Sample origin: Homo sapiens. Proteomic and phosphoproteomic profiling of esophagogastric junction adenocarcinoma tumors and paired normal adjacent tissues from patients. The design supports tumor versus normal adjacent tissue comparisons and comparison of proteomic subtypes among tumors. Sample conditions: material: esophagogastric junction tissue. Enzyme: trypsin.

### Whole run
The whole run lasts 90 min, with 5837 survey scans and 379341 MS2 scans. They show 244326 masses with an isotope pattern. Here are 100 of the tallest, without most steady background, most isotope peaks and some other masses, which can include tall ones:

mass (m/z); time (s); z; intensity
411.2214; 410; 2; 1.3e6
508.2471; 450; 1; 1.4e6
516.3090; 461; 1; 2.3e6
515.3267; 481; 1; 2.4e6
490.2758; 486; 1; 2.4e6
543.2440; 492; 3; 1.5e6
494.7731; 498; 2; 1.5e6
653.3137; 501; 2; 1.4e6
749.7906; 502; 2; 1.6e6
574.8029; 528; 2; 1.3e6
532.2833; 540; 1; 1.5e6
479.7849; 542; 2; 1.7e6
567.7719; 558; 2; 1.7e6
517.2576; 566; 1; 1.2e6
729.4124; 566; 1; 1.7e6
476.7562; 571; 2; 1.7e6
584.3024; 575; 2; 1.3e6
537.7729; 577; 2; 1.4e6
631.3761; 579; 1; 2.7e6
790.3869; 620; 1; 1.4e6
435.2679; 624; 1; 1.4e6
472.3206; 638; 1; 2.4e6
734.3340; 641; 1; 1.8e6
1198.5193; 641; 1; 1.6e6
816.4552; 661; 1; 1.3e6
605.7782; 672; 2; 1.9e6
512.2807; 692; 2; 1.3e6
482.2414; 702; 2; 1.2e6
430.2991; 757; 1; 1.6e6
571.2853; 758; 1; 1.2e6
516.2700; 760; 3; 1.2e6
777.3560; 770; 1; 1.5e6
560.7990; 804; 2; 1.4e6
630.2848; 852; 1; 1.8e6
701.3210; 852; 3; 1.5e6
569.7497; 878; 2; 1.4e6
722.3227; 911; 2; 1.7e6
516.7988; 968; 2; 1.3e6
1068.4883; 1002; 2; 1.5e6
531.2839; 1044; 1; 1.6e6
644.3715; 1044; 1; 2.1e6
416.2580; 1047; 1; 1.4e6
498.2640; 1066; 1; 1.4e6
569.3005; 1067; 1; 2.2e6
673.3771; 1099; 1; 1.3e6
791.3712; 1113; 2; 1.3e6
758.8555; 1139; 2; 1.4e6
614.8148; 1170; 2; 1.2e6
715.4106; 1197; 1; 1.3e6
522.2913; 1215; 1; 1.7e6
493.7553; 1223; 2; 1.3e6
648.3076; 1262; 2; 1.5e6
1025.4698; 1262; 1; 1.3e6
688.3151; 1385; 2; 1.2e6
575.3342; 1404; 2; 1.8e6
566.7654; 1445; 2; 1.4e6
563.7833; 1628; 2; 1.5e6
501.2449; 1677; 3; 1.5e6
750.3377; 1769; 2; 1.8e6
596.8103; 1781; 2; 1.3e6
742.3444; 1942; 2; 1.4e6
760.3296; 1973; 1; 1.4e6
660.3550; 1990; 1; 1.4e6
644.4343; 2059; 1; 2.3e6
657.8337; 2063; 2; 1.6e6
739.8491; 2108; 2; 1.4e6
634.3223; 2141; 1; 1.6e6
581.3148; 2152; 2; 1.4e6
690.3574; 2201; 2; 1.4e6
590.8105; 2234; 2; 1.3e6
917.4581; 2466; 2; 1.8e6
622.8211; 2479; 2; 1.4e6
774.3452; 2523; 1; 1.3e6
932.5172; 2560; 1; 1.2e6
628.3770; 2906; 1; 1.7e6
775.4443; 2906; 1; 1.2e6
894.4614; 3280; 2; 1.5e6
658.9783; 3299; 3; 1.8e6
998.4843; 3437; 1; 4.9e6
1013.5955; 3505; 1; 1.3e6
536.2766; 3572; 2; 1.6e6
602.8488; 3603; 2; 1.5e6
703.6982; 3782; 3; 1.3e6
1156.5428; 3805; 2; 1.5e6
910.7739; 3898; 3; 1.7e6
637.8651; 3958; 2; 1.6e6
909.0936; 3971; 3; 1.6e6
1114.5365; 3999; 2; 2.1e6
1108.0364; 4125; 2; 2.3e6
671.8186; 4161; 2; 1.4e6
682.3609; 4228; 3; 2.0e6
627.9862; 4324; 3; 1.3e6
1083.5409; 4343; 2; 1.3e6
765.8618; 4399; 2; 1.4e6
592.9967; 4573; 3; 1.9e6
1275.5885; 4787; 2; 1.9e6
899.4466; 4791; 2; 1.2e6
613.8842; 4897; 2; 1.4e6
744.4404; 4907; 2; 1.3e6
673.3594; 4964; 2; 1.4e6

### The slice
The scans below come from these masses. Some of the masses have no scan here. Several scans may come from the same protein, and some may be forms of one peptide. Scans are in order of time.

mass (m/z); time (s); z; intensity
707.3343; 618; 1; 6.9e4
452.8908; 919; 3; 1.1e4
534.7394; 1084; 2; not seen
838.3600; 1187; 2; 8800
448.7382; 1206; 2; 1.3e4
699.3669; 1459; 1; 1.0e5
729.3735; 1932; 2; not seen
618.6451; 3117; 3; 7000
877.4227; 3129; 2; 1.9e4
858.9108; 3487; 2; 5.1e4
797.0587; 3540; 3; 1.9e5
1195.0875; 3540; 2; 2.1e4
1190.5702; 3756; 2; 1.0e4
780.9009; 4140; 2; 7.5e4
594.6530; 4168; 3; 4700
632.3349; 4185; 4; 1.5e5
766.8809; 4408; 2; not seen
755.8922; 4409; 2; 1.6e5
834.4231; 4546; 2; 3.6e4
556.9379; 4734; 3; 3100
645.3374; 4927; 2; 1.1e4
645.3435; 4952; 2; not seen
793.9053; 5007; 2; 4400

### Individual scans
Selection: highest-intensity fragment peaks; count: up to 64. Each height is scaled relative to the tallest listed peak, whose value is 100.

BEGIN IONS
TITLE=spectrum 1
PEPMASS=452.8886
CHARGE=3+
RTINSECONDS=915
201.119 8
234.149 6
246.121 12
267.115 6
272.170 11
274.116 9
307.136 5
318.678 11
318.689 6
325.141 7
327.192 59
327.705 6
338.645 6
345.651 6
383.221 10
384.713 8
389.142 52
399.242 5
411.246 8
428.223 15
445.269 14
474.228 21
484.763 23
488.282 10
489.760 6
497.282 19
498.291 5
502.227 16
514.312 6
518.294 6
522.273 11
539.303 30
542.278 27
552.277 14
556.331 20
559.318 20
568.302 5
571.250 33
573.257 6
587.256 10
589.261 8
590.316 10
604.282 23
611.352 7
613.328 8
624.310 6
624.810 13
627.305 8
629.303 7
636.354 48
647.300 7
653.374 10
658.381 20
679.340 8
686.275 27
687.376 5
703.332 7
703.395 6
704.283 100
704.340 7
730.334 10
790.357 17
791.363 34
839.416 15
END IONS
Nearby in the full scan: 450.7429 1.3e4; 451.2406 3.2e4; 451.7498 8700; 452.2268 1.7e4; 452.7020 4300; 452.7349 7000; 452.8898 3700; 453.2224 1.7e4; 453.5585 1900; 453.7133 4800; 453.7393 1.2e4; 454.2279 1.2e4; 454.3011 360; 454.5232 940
Match: QYD[Dehydrated]ISDPQRPR
Chance of being right: 45%
Could also be: anything else (prob. 55%)
Labelled peaks: y(2) at 272.17, b(2)-H2O at 274.12, y(5)-NH3++ at 318.68, y(5)++ at 327.19, y(6)++ at 384.71, b(3) at 389.14, y(3)-NH3 at 411.25, y(7)++ at 428.22, a(4) at 474.23, y(8)++ at 484.76, b(4) at 502.23, y(4)-NH3 at 539.30, y(4) at 556.33, b(5)-H2O at 571.25, b(5) at 589.26, y(5)-NH3 at 636.35, y(5) at 653.37, b(6)-H2O at 686.28, b(6) at 704.28

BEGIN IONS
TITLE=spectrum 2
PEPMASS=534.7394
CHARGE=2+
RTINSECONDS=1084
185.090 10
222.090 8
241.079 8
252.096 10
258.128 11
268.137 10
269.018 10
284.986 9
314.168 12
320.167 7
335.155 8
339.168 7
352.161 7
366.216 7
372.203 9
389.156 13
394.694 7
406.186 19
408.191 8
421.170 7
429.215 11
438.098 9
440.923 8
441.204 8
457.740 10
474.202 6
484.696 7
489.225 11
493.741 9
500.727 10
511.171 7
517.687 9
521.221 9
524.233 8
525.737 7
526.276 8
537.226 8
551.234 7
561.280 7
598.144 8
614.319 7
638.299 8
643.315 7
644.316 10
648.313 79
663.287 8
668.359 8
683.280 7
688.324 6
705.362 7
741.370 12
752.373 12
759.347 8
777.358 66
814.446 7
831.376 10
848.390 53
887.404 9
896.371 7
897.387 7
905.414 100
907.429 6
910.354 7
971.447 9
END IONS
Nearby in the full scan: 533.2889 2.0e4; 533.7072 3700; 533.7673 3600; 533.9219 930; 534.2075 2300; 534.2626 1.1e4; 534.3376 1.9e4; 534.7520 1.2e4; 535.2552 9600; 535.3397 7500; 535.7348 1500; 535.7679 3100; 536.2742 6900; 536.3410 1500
Match: YGAELEAC[Carbamidomethyl]R
Chance of being right: 99%
Labelled peaks: int. AEL at 314.17, y(2) at 335.16, y(3)-NH3 at 389.16, y(3) at 406.19, b(4) at 421.17, int. LEAC[Carbamidomethyl] at 474.20, parent-H2O++ at 525.74, y(5) at 648.31, b(6) at 663.29, y(6)-H2O at 759.35, y(6) at 777.36, y(7)-NH3 at 831.38, y(7) at 848.39, y(8)-H2O at 887.40, y(8) at 905.41

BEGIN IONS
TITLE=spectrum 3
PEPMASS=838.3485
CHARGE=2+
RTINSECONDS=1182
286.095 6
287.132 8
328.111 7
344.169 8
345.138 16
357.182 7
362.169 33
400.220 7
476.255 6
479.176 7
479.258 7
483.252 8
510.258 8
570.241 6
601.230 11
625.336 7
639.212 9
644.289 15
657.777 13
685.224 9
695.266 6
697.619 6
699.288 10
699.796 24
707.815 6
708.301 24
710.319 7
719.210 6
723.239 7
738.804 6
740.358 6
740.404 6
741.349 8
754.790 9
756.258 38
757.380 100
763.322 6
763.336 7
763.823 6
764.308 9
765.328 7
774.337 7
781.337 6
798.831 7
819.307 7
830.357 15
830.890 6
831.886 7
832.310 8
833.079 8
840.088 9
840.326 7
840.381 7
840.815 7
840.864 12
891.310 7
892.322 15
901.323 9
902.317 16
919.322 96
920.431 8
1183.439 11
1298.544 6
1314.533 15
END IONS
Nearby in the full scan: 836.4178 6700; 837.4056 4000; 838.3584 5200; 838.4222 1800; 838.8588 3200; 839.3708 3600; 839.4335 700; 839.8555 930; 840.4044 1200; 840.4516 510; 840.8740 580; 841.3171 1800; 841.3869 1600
Match: EEC[Carbamidomethyl]EHAYPGQITQN
Chance of being right: 90%
Labelled peaks: y(3)-NH3 at 345.14, y(3) at 362.17, int. GQIT at 400.22, b(10)++ at 601.23, b(11)++ at 657.78, b(5) at 685.22, b(12)-H2O++ at 699.29, b(12)++ at 708.30, y(7)-NH3 at 740.36, b(6) at 756.26, y(7) at 757.38, b(13)-H2O++ at 763.32, b(13)-NH3++ at 763.82, y(13)-NH3++ at 765.33, b(7)-H2O at 901.32, b(7) at 919.32, y(8) at 920.43, b(10)-H2O at 1183.44, b(11) at 1314.53

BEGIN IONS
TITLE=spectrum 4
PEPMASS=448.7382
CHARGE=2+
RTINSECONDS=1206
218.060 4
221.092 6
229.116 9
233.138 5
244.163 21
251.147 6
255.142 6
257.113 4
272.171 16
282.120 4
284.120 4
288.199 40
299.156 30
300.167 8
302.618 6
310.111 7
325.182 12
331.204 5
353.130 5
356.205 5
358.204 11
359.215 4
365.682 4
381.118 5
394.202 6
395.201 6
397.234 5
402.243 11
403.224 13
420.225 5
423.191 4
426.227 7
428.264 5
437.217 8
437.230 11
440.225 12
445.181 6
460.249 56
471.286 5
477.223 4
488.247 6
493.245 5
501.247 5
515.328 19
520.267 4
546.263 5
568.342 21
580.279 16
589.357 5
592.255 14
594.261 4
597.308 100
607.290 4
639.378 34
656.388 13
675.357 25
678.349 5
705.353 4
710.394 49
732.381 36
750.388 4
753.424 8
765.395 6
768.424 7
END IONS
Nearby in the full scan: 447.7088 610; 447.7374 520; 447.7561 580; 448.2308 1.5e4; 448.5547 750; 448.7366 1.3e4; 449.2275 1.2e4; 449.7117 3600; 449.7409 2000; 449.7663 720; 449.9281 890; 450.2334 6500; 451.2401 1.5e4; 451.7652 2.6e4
Match: WLHGDLR
Chance of being right: 95%
Labelled peaks: int. DL at 229.12, int. LH at 251.15, a(2) at 272.17, y(2) at 288.20, y(5)++ at 299.16, b(2) at 300.17, int. HGD at 310.11, y(3) at 403.22, b(3) at 437.23, parent-NH3++ at 440.23, y(4) at 460.25, y(5)-NH3 at 580.28, y(5) at 597.31, y(6) at 710.39

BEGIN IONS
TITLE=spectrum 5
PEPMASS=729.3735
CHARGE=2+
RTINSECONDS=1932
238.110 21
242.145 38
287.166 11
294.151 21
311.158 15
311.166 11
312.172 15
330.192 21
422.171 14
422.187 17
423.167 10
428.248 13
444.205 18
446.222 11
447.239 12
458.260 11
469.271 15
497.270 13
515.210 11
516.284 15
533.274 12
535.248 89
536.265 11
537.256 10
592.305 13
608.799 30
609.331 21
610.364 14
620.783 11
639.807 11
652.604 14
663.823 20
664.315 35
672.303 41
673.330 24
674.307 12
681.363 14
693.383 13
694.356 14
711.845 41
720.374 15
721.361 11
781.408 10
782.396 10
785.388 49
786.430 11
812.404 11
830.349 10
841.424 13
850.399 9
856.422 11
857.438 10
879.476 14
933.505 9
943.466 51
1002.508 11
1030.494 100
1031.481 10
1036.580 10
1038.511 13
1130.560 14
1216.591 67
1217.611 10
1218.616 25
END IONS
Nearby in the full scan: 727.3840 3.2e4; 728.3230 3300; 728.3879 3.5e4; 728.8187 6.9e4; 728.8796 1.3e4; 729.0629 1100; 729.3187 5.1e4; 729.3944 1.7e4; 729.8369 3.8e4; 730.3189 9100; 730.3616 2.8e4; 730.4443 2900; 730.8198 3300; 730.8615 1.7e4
Match: LQSVSSAIHLC[Carbamidomethyl]DK
Chance of being right: 99%
Labelled peaks: b(2) at 242.15, b(3)-H2O at 311.17, y(3) at 422.17, b(4) at 428.25, b(5)-H2O at 497.27, y(4) at 535.25, y(11)++ at 608.80, y(12)-H2O++ at 663.82, y(12)-NH3++ at 664.32, y(5) at 672.30, parent-H2O++ at 720.37, y(6) at 785.39, b(8) at 786.43, y(7) at 856.42, y(8) at 943.47, y(9) at 1030.49, b(10) at 1036.58, y(11) at 1216.59

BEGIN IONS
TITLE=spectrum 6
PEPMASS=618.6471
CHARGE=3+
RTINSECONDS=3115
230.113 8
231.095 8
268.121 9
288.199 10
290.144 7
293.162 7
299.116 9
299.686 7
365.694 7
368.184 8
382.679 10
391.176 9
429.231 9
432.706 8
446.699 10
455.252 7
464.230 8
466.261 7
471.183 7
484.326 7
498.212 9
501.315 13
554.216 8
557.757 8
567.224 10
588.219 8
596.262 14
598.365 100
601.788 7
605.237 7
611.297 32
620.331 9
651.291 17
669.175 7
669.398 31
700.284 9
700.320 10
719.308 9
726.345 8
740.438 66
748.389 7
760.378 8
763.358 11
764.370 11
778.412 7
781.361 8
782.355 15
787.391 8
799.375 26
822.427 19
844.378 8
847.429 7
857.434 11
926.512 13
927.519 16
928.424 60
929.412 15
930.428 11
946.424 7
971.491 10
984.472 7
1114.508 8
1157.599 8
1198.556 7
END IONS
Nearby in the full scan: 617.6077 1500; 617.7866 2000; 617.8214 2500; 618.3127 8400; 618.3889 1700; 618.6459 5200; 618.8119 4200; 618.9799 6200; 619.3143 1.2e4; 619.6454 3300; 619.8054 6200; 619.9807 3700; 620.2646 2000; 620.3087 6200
Match: HNVM[Oxidation]ISTEWAAPNVLR
Chance of being right: 99%
Labelled peaks: int. TE at 231.10, y(2) at 288.20, y(5)++ at 299.69, y(8)-NH3++ at 455.25, b(4) at 498.21, y(4) at 501.32, b(9)++ at 557.76, y(5) at 598.37, b(5) at 611.30, y(6) at 669.40, y(7) at 740.44, b(7)-H2O at 781.36, b(7)-NH3 at 782.36, b(7) at 799.38, y(8) at 926.51, b(8) at 928.42, b(9) at 1114.51

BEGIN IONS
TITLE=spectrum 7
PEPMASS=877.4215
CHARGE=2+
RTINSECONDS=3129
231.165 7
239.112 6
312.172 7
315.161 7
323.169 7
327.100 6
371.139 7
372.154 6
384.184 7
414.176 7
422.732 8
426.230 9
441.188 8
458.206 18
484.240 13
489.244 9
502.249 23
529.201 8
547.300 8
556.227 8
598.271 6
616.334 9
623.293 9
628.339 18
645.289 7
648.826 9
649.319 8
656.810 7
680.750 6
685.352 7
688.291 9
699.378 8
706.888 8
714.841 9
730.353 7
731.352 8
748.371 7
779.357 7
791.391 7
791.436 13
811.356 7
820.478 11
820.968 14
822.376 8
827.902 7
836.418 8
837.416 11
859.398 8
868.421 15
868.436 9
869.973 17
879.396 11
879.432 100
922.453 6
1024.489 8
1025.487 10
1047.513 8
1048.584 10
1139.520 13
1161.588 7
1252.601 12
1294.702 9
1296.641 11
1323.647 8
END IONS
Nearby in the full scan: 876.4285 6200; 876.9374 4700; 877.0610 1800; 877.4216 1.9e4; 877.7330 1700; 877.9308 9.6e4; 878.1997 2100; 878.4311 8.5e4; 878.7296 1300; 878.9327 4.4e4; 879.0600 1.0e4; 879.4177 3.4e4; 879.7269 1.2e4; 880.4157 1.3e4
Match: IETSALDSTNVEEAFK
Chance of being right: 90%
Labelled peaks: b(5)-H2O at 484.24, b(5) at 502.25, y(5) at 623.29, b(7) at 730.35, y(7) at 836.42, parent-H2O++ at 868.42, y(9) at 1024.49, y(9) 13C at 1025.49, y(10) at 1139.52, y(11) at 1252.60, y(12) at 1323.65

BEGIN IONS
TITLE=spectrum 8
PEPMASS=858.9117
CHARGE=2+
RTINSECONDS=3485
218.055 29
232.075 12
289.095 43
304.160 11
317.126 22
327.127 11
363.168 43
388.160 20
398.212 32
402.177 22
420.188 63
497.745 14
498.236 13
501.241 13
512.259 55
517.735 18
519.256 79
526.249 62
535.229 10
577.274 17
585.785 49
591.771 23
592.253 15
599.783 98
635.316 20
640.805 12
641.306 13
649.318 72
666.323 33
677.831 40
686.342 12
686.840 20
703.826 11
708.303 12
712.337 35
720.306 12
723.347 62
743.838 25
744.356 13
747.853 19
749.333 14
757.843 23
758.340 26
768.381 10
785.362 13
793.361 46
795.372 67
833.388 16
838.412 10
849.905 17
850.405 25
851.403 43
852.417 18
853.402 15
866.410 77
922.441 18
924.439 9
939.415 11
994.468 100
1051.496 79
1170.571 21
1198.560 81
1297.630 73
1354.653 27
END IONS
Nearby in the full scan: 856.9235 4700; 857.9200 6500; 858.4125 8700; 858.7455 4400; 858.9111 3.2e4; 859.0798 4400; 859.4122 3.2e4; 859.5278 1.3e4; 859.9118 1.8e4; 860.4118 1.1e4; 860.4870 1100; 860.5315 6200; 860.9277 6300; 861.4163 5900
Match: FLHNPDAAQGFVGC[Carbamidomethyl]AL
Chance of being right: 99%
Labelled peaks: int. C[Carbamidomethyl]A at 232.08, int. GC[Carbamidomethyl]A at 289.10, int. VGC[Carbamidomethyl] at 317.13, int. NPD at 327.13, y(3) at 363.17, int. VGC[Carbamidomethyl]A at 388.16, y(4)-H2O at 402.18, y(4) at 420.19, b(4) at 512.26, b(10)-NH3++ at 517.74, y(5) at 519.26, b(10)++ at 526.25, b(11)++ at 599.78, b(12)-NH3++ at 640.81, b(12)-NH3++ 13C at 641.31, b(12)++ at 649.32, y(6) at 666.32, b(13)++ at 677.83, y(7) at 723.35, b(14)-NH3++ at 749.33, b(14)++ at 757.84, b(14)++ 13C at 758.34, b(15)++ at 793.36, b(7) at 795.37, a(8) at 838.41, parent-H2O++ at 849.91, parent-H2O++ 13C at 850.41, y(8) at 851.40, b(8) at 866.41, y(9) at 922.44, b(9) at 994.47, b(10) at 1051.50, a(11) at 1170.57, b(11) at 1198.56, b(12) at 1297.63, b(13) at 1354.65

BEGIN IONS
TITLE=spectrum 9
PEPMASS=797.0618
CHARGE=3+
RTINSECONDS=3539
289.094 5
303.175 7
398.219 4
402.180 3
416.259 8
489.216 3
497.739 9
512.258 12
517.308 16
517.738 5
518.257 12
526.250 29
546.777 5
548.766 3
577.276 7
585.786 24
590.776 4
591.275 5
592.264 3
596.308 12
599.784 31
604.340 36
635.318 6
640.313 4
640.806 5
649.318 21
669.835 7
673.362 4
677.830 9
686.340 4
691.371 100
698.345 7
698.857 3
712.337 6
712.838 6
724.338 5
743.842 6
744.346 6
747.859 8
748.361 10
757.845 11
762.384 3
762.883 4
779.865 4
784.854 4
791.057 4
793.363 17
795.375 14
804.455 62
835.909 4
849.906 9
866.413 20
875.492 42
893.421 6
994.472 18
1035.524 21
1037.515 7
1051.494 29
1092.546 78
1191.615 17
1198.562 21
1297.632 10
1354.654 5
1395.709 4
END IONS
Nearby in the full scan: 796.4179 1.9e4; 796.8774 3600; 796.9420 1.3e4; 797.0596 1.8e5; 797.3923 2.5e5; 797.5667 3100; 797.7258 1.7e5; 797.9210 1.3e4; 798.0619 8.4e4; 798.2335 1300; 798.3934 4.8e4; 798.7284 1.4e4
Relative to scan 8, the neutral mass is about 672.35 Da heavier. Recurring here: scan 8's b(11), b(11)++, b(12), b(12)++, b(13), b(13)++, b(14)++ and b(15)++. Moved by the same mass: that scan's y(3) to 1035.52 (y(9) here), y(4) to 1092.55 (y(10) here), y(5) to 1191.62 (y(11) here), y(7) to 1395.71 (y(13) here).
Match: FLHNPDAAQGFVGC[Carbamidomethyl]ALSSTIQR
Chance of being right: 99%
Labelled peaks: int. GC[Carbamidomethyl]A at 289.09, y(2) at 303.18, b(3) at 398.22, int. GC[Carbamidomethyl]AL at 402.18, y(3) at 416.26, b(9)++ at 497.74, b(4) at 512.26, y(4) at 517.31, b(10)-NH3++ at 517.74, b(10)++ at 526.25, y(10)++ at 546.78, b(11)-H2O++ at 590.78, b(11)-NH3++ at 591.28, y(11)++ at 596.31, b(11)++ at 599.78, y(5) at 604.34, b(12)-H2O++ at 640.31, b(12)-NH3++ at 640.81, b(12)++ at 649.32, y(6)-H2O at 673.36, b(13)++ at 677.83, y(6) at 691.37, b(6) at 724.34, b(14)++ at 757.85, y(14)++ at 762.38, y(14)++ 13C at 762.88, b(15)-NH3++ at 784.85, parent-H2O+++ at 791.06, b(15)++ at 793.36, b(7) at 795.38, y(7) at 804.46, b(16)++ at 849.91, b(8) at 866.41, y(8) at 875.49, b(17)++ at 893.42, b(9) at 994.47, y(9) at 1035.52, b(10) at 1051.49, y(10) at 1092.55, y(11) at 1191.62, b(11) at 1198.56, b(12) at 1297.63, b(13) at 1354.65, y(13) at 1395.71

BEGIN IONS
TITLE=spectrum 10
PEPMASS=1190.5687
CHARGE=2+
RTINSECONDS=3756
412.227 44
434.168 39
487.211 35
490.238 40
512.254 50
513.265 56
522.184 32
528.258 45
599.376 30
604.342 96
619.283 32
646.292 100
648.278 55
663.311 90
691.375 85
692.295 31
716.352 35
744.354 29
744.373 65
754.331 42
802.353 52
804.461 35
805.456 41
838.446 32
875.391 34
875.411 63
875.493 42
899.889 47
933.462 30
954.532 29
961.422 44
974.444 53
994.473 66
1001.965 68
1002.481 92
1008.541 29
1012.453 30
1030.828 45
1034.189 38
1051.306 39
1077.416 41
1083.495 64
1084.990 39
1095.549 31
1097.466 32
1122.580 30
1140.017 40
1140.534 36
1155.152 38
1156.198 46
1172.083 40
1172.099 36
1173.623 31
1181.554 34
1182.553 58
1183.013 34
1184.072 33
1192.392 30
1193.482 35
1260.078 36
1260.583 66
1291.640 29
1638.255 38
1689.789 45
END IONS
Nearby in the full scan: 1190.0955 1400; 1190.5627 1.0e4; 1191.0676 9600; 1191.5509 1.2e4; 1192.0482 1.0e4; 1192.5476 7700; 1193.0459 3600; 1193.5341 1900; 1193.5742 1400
Match: FLHNPDAAQGFVGC[Trioxidation]ALSSTIQR
Chance of being right: 40%
Could also be: anything else (prob. 60%)
Labelled peaks: b(4) at 512.25, y(5) at 604.34, y(6) at 691.38, y(7) at 804.46, y(8) at 875.49, b(19)-NH3++ at 974.44, b(9) at 994.47, y(10) at 1083.50, parent-H2O++ at 1181.55, b(16) at 1689.79

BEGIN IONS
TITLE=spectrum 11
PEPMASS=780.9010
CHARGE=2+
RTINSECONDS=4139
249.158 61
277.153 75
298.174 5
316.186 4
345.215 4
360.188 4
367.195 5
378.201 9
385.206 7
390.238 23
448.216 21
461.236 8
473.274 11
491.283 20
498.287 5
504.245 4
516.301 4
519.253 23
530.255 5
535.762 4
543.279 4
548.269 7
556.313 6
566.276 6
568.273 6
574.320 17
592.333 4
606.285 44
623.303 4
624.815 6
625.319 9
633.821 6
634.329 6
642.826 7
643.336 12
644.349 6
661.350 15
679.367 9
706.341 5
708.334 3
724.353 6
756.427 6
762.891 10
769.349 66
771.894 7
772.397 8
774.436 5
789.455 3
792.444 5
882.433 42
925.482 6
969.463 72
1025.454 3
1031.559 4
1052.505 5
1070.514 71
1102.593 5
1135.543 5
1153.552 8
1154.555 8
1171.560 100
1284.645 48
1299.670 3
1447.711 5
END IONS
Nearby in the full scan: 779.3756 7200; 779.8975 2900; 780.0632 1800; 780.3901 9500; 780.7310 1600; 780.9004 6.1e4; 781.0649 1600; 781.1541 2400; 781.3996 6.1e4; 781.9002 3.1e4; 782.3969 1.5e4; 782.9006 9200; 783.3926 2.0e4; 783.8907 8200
Match: LYITTSLYSAWDK
Chance of being right: 99%
Labelled peaks: a(2) at 249.16, b(2) at 277.15, int. ITT-H2O at 298.17, int. ITT at 316.19, int. YIT-H2O at 360.19, int. YIT at 378.20, b(3) at 390.24, y(3) at 448.22, b(4)-H2O at 473.27, b(4) at 491.28, y(4) at 519.25, y(9)++ at 535.76, b(5)-H2O at 574.32, b(5) at 592.33, y(5) at 606.29, y(11)-H2O++ at 633.82, y(11)++ at 642.83, b(6)-H2O at 661.35, b(6) at 679.37, y(12)++ at 724.35, y(6) at 769.35, parent-H2O++ at 771.89, parent-NH3++ at 772.40, b(7)-H2O at 774.44, b(7) at 792.44, y(7) at 882.43, y(8) at 969.46, y(9)-H2O at 1052.51, y(9) at 1070.51, y(10)-H2O at 1153.55, y(10)-H2O 13C at 1154.56, y(10) at 1171.56, y(11) at 1284.65, b(11) at 1299.67, y(12) at 1447.71

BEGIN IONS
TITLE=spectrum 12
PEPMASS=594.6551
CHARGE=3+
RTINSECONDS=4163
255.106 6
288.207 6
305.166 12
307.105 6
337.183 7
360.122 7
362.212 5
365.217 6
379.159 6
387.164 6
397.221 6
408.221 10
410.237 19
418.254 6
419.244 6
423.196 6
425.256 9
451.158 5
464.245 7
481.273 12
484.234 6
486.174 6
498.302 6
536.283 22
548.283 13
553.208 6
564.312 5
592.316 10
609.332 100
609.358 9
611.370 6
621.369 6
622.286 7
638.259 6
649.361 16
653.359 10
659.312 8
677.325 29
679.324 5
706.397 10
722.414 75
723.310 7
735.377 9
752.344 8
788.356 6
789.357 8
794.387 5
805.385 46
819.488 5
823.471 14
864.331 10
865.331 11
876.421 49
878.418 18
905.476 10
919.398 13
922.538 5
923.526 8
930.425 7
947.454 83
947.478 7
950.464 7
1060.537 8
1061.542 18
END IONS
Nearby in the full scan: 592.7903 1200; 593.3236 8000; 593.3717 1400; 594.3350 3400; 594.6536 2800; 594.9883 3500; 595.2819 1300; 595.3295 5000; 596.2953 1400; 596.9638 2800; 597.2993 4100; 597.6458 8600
Match: MAVDM[Oxidation]RRALFSSLLR
Chance of being right: 60%
Could also be: M[Oxidation]AVDMRRALFSSLLR (prob. 15%); anything else (prob. 25%)
The peaks do not settle the modification site.
Labelled peaks (top candidate): y(2) at 288.21, y(7)++ at 418.25, y(6) at 722.41, b(7) at 876.42, b(8)-NH3 at 930.43, b(8) at 947.45, b(9) at 1060.54

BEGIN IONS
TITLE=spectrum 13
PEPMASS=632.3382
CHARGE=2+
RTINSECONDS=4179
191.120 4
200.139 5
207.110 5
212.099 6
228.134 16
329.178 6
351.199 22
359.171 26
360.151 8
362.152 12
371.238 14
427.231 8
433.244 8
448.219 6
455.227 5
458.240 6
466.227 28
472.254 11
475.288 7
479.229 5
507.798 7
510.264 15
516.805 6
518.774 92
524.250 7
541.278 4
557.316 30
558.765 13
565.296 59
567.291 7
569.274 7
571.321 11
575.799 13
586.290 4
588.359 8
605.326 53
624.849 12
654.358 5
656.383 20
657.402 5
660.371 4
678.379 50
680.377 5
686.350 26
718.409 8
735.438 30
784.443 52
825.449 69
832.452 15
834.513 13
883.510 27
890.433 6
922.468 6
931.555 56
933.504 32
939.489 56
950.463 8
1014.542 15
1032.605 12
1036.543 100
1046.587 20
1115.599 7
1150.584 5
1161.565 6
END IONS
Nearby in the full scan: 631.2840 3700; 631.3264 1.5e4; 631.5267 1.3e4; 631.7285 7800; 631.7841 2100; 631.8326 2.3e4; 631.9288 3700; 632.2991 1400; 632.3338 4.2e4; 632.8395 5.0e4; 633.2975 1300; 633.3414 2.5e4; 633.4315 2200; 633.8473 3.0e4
Match: LNPNFLVDFGK
Chance of being right: 99%
Labelled peaks: a(2) at 200.14, b(2) at 228.13, y(3) at 351.20, int. PNF at 359.17, y(4)-H2O at 448.22, y(4) at 466.23, int. PNFL at 472.25, y(9)-NH3++ at 510.26, y(9)++ at 518.77, y(5) at 565.30, b(5)-NH3 at 569.27, int. PNFLV at 571.32, y(10)++ at 575.80, b(5) at 586.29, y(6)-H2O at 660.37, y(6) at 678.38, int. PNFLVD at 686.35, y(7) at 825.45, y(8)-NH3 at 922.47, y(8) at 939.49, y(9) at 1036.54, y(10) at 1150.58

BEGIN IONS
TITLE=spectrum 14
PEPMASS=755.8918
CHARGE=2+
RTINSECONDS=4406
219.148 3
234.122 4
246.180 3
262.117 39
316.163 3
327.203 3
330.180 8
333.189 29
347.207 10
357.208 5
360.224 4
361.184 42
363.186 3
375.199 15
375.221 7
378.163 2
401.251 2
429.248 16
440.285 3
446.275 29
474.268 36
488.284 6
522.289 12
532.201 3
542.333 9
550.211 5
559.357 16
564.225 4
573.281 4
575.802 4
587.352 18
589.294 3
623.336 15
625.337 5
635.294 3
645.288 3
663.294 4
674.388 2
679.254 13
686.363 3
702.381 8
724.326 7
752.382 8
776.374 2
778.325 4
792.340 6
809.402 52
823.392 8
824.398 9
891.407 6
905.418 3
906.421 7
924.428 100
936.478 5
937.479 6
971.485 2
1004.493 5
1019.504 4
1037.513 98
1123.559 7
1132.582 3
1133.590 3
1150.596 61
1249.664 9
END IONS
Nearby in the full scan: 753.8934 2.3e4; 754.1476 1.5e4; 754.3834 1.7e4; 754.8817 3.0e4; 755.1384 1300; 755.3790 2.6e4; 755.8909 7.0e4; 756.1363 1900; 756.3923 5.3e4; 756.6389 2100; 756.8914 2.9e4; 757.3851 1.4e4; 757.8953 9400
Match: GGFVLLDGETFEVK
Chance of being right: 99%
Labelled peaks: a(3) at 234.12, y(2) at 246.18, b(3) at 262.12, a(4) at 333.19, y(3)-H2O at 357.21, int. FVL at 360.22, b(4) at 361.18, y(3) at 375.22, int. ETF at 378.16, a(5) at 446.28, b(5) at 474.27, y(4) at 522.29, a(6) at 559.36, y(10)++ at 575.80, b(6) at 587.35, y(5) at 623.34, y(11)++ at 625.34, a(7) at 674.39, b(7) at 702.38, y(6) at 752.38, y(7) at 809.40, y(8)-H2O at 906.42, y(8) at 924.43, b(10)-H2O at 971.49, y(9)-H2O at 1019.50, y(9) at 1037.51, y(10)-H2O at 1132.58, y(10)-H2O 13C at 1133.59, y(10) at 1150.60, y(11) at 1249.66
Probably mixed in: AAMIWIVGEYAER (2+, m/z 754.88): y(3) at 375.20, b(5) at 573.28, b(6) at 686.36, y(6) at 724.33, y(7) at 823.39, y(8) at 936.48

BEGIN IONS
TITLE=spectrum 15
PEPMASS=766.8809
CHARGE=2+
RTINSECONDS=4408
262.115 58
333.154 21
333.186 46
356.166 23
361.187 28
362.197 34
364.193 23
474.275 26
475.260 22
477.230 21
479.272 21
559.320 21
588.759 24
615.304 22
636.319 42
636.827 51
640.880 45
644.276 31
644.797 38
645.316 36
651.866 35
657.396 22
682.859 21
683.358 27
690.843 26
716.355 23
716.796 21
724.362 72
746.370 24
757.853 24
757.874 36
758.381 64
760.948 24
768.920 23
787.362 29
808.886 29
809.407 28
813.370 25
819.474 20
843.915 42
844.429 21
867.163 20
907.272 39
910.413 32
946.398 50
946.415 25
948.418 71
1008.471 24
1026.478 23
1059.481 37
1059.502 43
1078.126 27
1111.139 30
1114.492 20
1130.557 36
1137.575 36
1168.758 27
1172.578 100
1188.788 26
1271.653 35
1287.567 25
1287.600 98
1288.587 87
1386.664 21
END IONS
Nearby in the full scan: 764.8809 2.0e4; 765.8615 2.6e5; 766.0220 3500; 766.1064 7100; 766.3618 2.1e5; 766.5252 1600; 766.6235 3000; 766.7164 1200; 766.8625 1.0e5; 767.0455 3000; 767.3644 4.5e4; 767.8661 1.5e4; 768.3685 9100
Compared with scan 14, the neutral mass is about 21.98 Da heavier. The peaks in common include scan 14's b(3), b(4), b(5) and y(7). Shifted by that mass: that scan's b(7) to 724.36, y(8) to 946.42, y(9) to 1059.50, y(10) to 1172.58, y(11) to 1271.65.
Match: GGFVLLDGETFEVK with a sodium ion in place of a proton (+21.982 Da) (unlocalised)
Chance of being right: 90%
Labelled peaks: b(3) at 262.12, b(4) at 361.19, b(5) at 474.28, y(11)++ at 636.32, y(11)++ 13C at 636.83, b(7) at 724.36, parent-H2O++ at 757.87, parent-NH3++ at 758.38, y(7) at 809.41, b(9) at 910.41, y(8) at 946.42, y(9) at 1059.50, y(10) at 1172.58, y(11) at 1271.65, b(12) at 1287.60, b(13) at 1386.66

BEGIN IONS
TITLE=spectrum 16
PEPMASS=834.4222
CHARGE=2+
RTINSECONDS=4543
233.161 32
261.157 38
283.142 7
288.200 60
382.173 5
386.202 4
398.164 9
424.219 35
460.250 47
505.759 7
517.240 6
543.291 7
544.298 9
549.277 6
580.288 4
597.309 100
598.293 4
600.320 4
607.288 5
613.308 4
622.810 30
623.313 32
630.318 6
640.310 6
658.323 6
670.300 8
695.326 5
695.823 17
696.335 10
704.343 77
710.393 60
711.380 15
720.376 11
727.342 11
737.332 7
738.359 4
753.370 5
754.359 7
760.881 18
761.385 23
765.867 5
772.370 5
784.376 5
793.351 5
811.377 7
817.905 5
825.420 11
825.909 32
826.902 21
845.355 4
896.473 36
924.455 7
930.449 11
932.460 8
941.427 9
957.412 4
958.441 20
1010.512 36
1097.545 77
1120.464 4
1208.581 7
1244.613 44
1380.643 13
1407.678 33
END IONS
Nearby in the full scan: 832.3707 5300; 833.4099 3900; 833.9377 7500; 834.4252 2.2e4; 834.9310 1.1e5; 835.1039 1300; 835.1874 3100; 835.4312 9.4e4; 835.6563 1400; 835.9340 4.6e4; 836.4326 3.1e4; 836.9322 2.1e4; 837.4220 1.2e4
Against scan 4, this peptide measures about 771.37 Da heavier. Recurring here: that scan's y(2), y(4), y(5) and y(6). Shifted by that mass: scan 4's b(3) to 1208.58 (b(9) here).
Match: FLYFSNWLHGDLR
Chance of being right: 99%
Labelled peaks: a(2) at 233.16, b(2) at 261.16, y(2) at 288.20, y(3)-NH3 at 386.20, b(3) at 424.22, y(4) at 460.25, y(8)++ at 505.76, y(9)++ at 549.28, y(5)-NH3 at 580.29, y(5) at 597.31, y(10)++ at 622.81, y(10)++ 13C at 623.31, b(5)-H2O at 640.31, b(5) at 658.32, y(11)-H2O++ at 695.33, y(11)-NH3++ at 695.82, y(11)++ at 704.34, y(6) at 710.39, b(12)-H2O++ at 738.36, b(6)-H2O at 754.36, y(12)++ at 760.88, y(12)++ 13C at 761.39, b(6) at 772.37, parent-H2O++ at 825.42, parent-NH3++ at 825.91, y(7) at 896.47, a(7) at 930.45, b(7)-NH3 at 941.43, b(7) at 958.44, y(8) at 1010.51, y(9) at 1097.55, b(9) at 1208.58, y(10) at 1244.61, b(11) at 1380.64, y(11) at 1407.68

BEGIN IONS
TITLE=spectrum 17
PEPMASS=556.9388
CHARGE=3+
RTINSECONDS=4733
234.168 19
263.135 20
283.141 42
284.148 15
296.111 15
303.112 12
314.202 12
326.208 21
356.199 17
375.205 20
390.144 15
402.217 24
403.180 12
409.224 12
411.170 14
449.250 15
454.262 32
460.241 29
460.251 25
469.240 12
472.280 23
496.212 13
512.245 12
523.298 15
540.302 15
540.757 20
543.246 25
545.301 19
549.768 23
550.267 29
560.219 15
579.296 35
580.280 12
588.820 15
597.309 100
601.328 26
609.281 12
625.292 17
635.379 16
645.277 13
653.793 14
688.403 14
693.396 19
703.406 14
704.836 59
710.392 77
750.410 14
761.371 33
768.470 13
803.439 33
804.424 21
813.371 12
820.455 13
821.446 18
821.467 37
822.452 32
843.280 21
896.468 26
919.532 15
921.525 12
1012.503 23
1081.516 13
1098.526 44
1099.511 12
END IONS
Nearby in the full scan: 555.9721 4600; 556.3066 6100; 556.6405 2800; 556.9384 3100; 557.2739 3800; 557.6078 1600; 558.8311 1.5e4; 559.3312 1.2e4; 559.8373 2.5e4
Relative to scan 16, this peptide measures about 0.96 Da heavier. Shared peaks include that scan's y(4), y(5), y(6) and y(7). Shifted by that mass, divided by the ion's charge: scan 16's y(9) to 1098.53, y(9)++ to 549.77, y(11)++ to 704.84, y(12)++ to 761.37.
Match: FLYFSN[Deamidated]WLHGDLR
Chance of being right: 95%
Labelled peaks: y(4) at 460.25, y(9)-H2O++ at 540.76, y(9)++ at 549.77, y(9)++ 13C at 550.27, y(5)-H2O at 579.30, y(5)-NH3 at 580.28, y(5) at 597.31, b(10)-NH3++ at 625.29, y(11)++ at 704.84, y(6) at 710.39, y(12)++ at 761.37, y(7) at 896.47, y(9)-NH3 at 1081.52, y(9) at 1098.53

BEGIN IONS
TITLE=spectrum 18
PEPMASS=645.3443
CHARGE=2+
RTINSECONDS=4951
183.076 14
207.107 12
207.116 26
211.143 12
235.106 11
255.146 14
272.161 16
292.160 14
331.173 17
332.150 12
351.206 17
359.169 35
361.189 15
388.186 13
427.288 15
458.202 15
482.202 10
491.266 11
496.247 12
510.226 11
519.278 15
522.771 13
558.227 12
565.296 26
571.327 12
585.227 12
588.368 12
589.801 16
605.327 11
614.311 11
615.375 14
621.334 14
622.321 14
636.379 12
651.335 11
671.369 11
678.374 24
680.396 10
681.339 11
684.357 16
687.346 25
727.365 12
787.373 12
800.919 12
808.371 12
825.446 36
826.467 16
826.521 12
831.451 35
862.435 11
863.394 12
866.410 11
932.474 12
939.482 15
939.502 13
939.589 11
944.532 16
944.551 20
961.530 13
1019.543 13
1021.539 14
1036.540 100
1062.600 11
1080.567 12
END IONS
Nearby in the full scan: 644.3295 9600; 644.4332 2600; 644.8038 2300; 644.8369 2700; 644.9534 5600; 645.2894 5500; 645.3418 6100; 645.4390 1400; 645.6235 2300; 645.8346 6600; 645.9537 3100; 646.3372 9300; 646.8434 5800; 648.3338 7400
Compared with scan 13, the neutral mass is about 26.01 Da heavier. The peaks in common include that scan's y(5), y(6), y(7) and y(9).
Match: [Delta:H(2)C(2)]-LNPNFLVDFGK
Chance of being right: 90%
Labelled peaks: b(3) at 351.21, int. PNF at 359.17, y(5) at 565.30, y(6) at 678.37, y(7) at 825.45, b(8) at 939.50, y(9) at 1036.54

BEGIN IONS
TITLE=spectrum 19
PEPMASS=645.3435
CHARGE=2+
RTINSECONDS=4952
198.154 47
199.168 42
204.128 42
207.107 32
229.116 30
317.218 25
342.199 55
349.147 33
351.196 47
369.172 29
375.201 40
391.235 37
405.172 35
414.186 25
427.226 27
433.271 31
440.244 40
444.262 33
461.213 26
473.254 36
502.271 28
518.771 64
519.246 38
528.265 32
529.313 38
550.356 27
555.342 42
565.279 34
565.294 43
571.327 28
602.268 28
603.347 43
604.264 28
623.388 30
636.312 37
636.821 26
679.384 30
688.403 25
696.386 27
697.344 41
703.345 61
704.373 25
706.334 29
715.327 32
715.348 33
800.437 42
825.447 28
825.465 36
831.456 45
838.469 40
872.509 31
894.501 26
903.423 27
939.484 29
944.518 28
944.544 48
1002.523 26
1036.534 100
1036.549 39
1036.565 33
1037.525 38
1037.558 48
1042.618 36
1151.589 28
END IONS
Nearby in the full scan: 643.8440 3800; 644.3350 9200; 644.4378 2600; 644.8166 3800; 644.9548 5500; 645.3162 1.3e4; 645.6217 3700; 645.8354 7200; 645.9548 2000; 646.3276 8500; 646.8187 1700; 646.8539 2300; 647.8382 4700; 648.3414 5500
Match: [Delta:H(2)C(2)]-LNPNFLVDFGK
Chance of being right: 40%
Could also be: anything else (prob. 60%)
Labelled peaks: b(3) at 351.20, y(9)++ at 518.77, y(5) at 565.29, parent-NH3++ at 636.82, y(7) at 825.45, b(8) at 939.48, y(9) at 1036.55, y(9) 13C at 1037.56

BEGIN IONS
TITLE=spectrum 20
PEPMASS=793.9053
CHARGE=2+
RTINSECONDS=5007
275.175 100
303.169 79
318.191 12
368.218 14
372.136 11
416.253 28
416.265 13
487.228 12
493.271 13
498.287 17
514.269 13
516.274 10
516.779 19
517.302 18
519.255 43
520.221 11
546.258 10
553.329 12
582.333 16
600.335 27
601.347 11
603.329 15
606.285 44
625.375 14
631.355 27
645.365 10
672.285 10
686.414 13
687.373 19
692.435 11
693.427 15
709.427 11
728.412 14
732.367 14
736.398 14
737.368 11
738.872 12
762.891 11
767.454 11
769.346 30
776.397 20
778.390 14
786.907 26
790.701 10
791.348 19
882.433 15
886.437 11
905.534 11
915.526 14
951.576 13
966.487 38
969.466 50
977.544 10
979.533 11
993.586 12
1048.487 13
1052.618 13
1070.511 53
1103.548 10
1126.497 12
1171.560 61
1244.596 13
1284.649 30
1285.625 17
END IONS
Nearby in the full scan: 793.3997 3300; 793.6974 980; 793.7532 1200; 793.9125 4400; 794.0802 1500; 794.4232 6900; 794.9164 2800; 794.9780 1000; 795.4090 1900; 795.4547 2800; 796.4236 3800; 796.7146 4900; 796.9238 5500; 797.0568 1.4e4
Compared with scan 11, this peptide measures about 26.01 Da heavier. Recurring here: scan 11's y(4), y(5), y(6), y(7), y(8), y(9), y(10) and y(11). Shifted by that mass: scan 11's b(2) to 303.17, b(3) to 416.25, b(4) to 517.30.
Match: [Delta:H(2)C(2)]-LYITTSLYSAWDK
Chance of being right: 85%
Could also be: anything else (prob. 15%)
Labelled peaks: a(2) at 275.18, b(2) at 303.17, b(3) at 416.25, b(4) at 517.30, y(4) at 519.26, b(5)-H2O at 600.34, y(5) at 606.29, b(6)-H2O at 687.37, y(6) at 769.35, y(7) at 882.43, y(8) at 969.47, y(9) at 1070.51, y(10) at 1171.56, y(11) at 1284.65

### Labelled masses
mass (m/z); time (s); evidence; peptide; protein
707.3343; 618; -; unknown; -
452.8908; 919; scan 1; QYD[Dehydrated]ISDPQRPR (only a guess); SELENBP1, if the peptide is right
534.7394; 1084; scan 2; YGAELEAC[Carbamidomethyl]R; ABCB8
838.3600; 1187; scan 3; EEC[Carbamidomethyl]EHAYPGQITQN; KLK6
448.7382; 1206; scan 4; WLHGDLR; SELENBP1
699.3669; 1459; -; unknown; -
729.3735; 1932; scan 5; LQSVSSAIHLC[Carbamidomethyl]DK; RIPK2
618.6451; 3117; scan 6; HNVM[Oxidation]ISTEWAAPNVLR; SELENBP1
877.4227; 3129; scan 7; IETSALDSTNVEEAFK; RAB11B
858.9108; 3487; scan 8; FLHNPDAAQGFVGC[Carbamidomethyl]AL; SELENBP1
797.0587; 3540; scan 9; FLHNPDAAQGFVGC[Carbamidomethyl]ALSSTIQR; SELENBP1
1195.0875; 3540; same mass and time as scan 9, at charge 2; FLHNPDAAQGFVGC[Carbamidomethyl]ALSSTIQR; SELENBP1
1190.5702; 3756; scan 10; FLHNPDAAQGFVGC[Trioxidation]ALSSTIQR (only a guess); SELENBP1, if the peptide is right
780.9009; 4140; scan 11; LYITTSLYSAWDK; SELENBP1
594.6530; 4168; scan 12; MAVDM[Oxidation]RRALFSSLLR (uncertain); ABCB8, if the peptide is right
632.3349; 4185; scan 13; LNPNFLVDFGK; SELENBP1
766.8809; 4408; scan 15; GGFVLLDGETFEVK with a sodium ion in place of a proton (+21.982 Da); the site is not settled; SELENBP1
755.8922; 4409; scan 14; GGFVLLDGETFEVK; SELENBP1
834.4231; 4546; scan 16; FLYFSNWLHGDLR; SELENBP1
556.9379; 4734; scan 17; FLYFSN[Deamidated]WLHGDLR; SELENBP1
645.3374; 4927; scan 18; [Delta:H(2)C(2)]-LNPNFLVDFGK; SELENBP1
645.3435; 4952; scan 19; [Delta:H(2)C(2)]-LNPNFLVDFGK (only a guess); SELENBP1, if the peptide is right
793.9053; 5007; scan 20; [Delta:H(2)C(2)]-LYITTSLYSAWDK; SELENBP1

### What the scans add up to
- Scans 4, 6, 8, 9, 11, 13, 14, 15, 16, 17, 18 and 20: 8 peptides of Methanethiol oxidase (SELENBP1, Q13228). These scans cover residues 161-174, 196-211, 255-276, 321-333, 399-411 and 438-448 of its 472 residues. Scans 1, 10 and 19 may belong here too.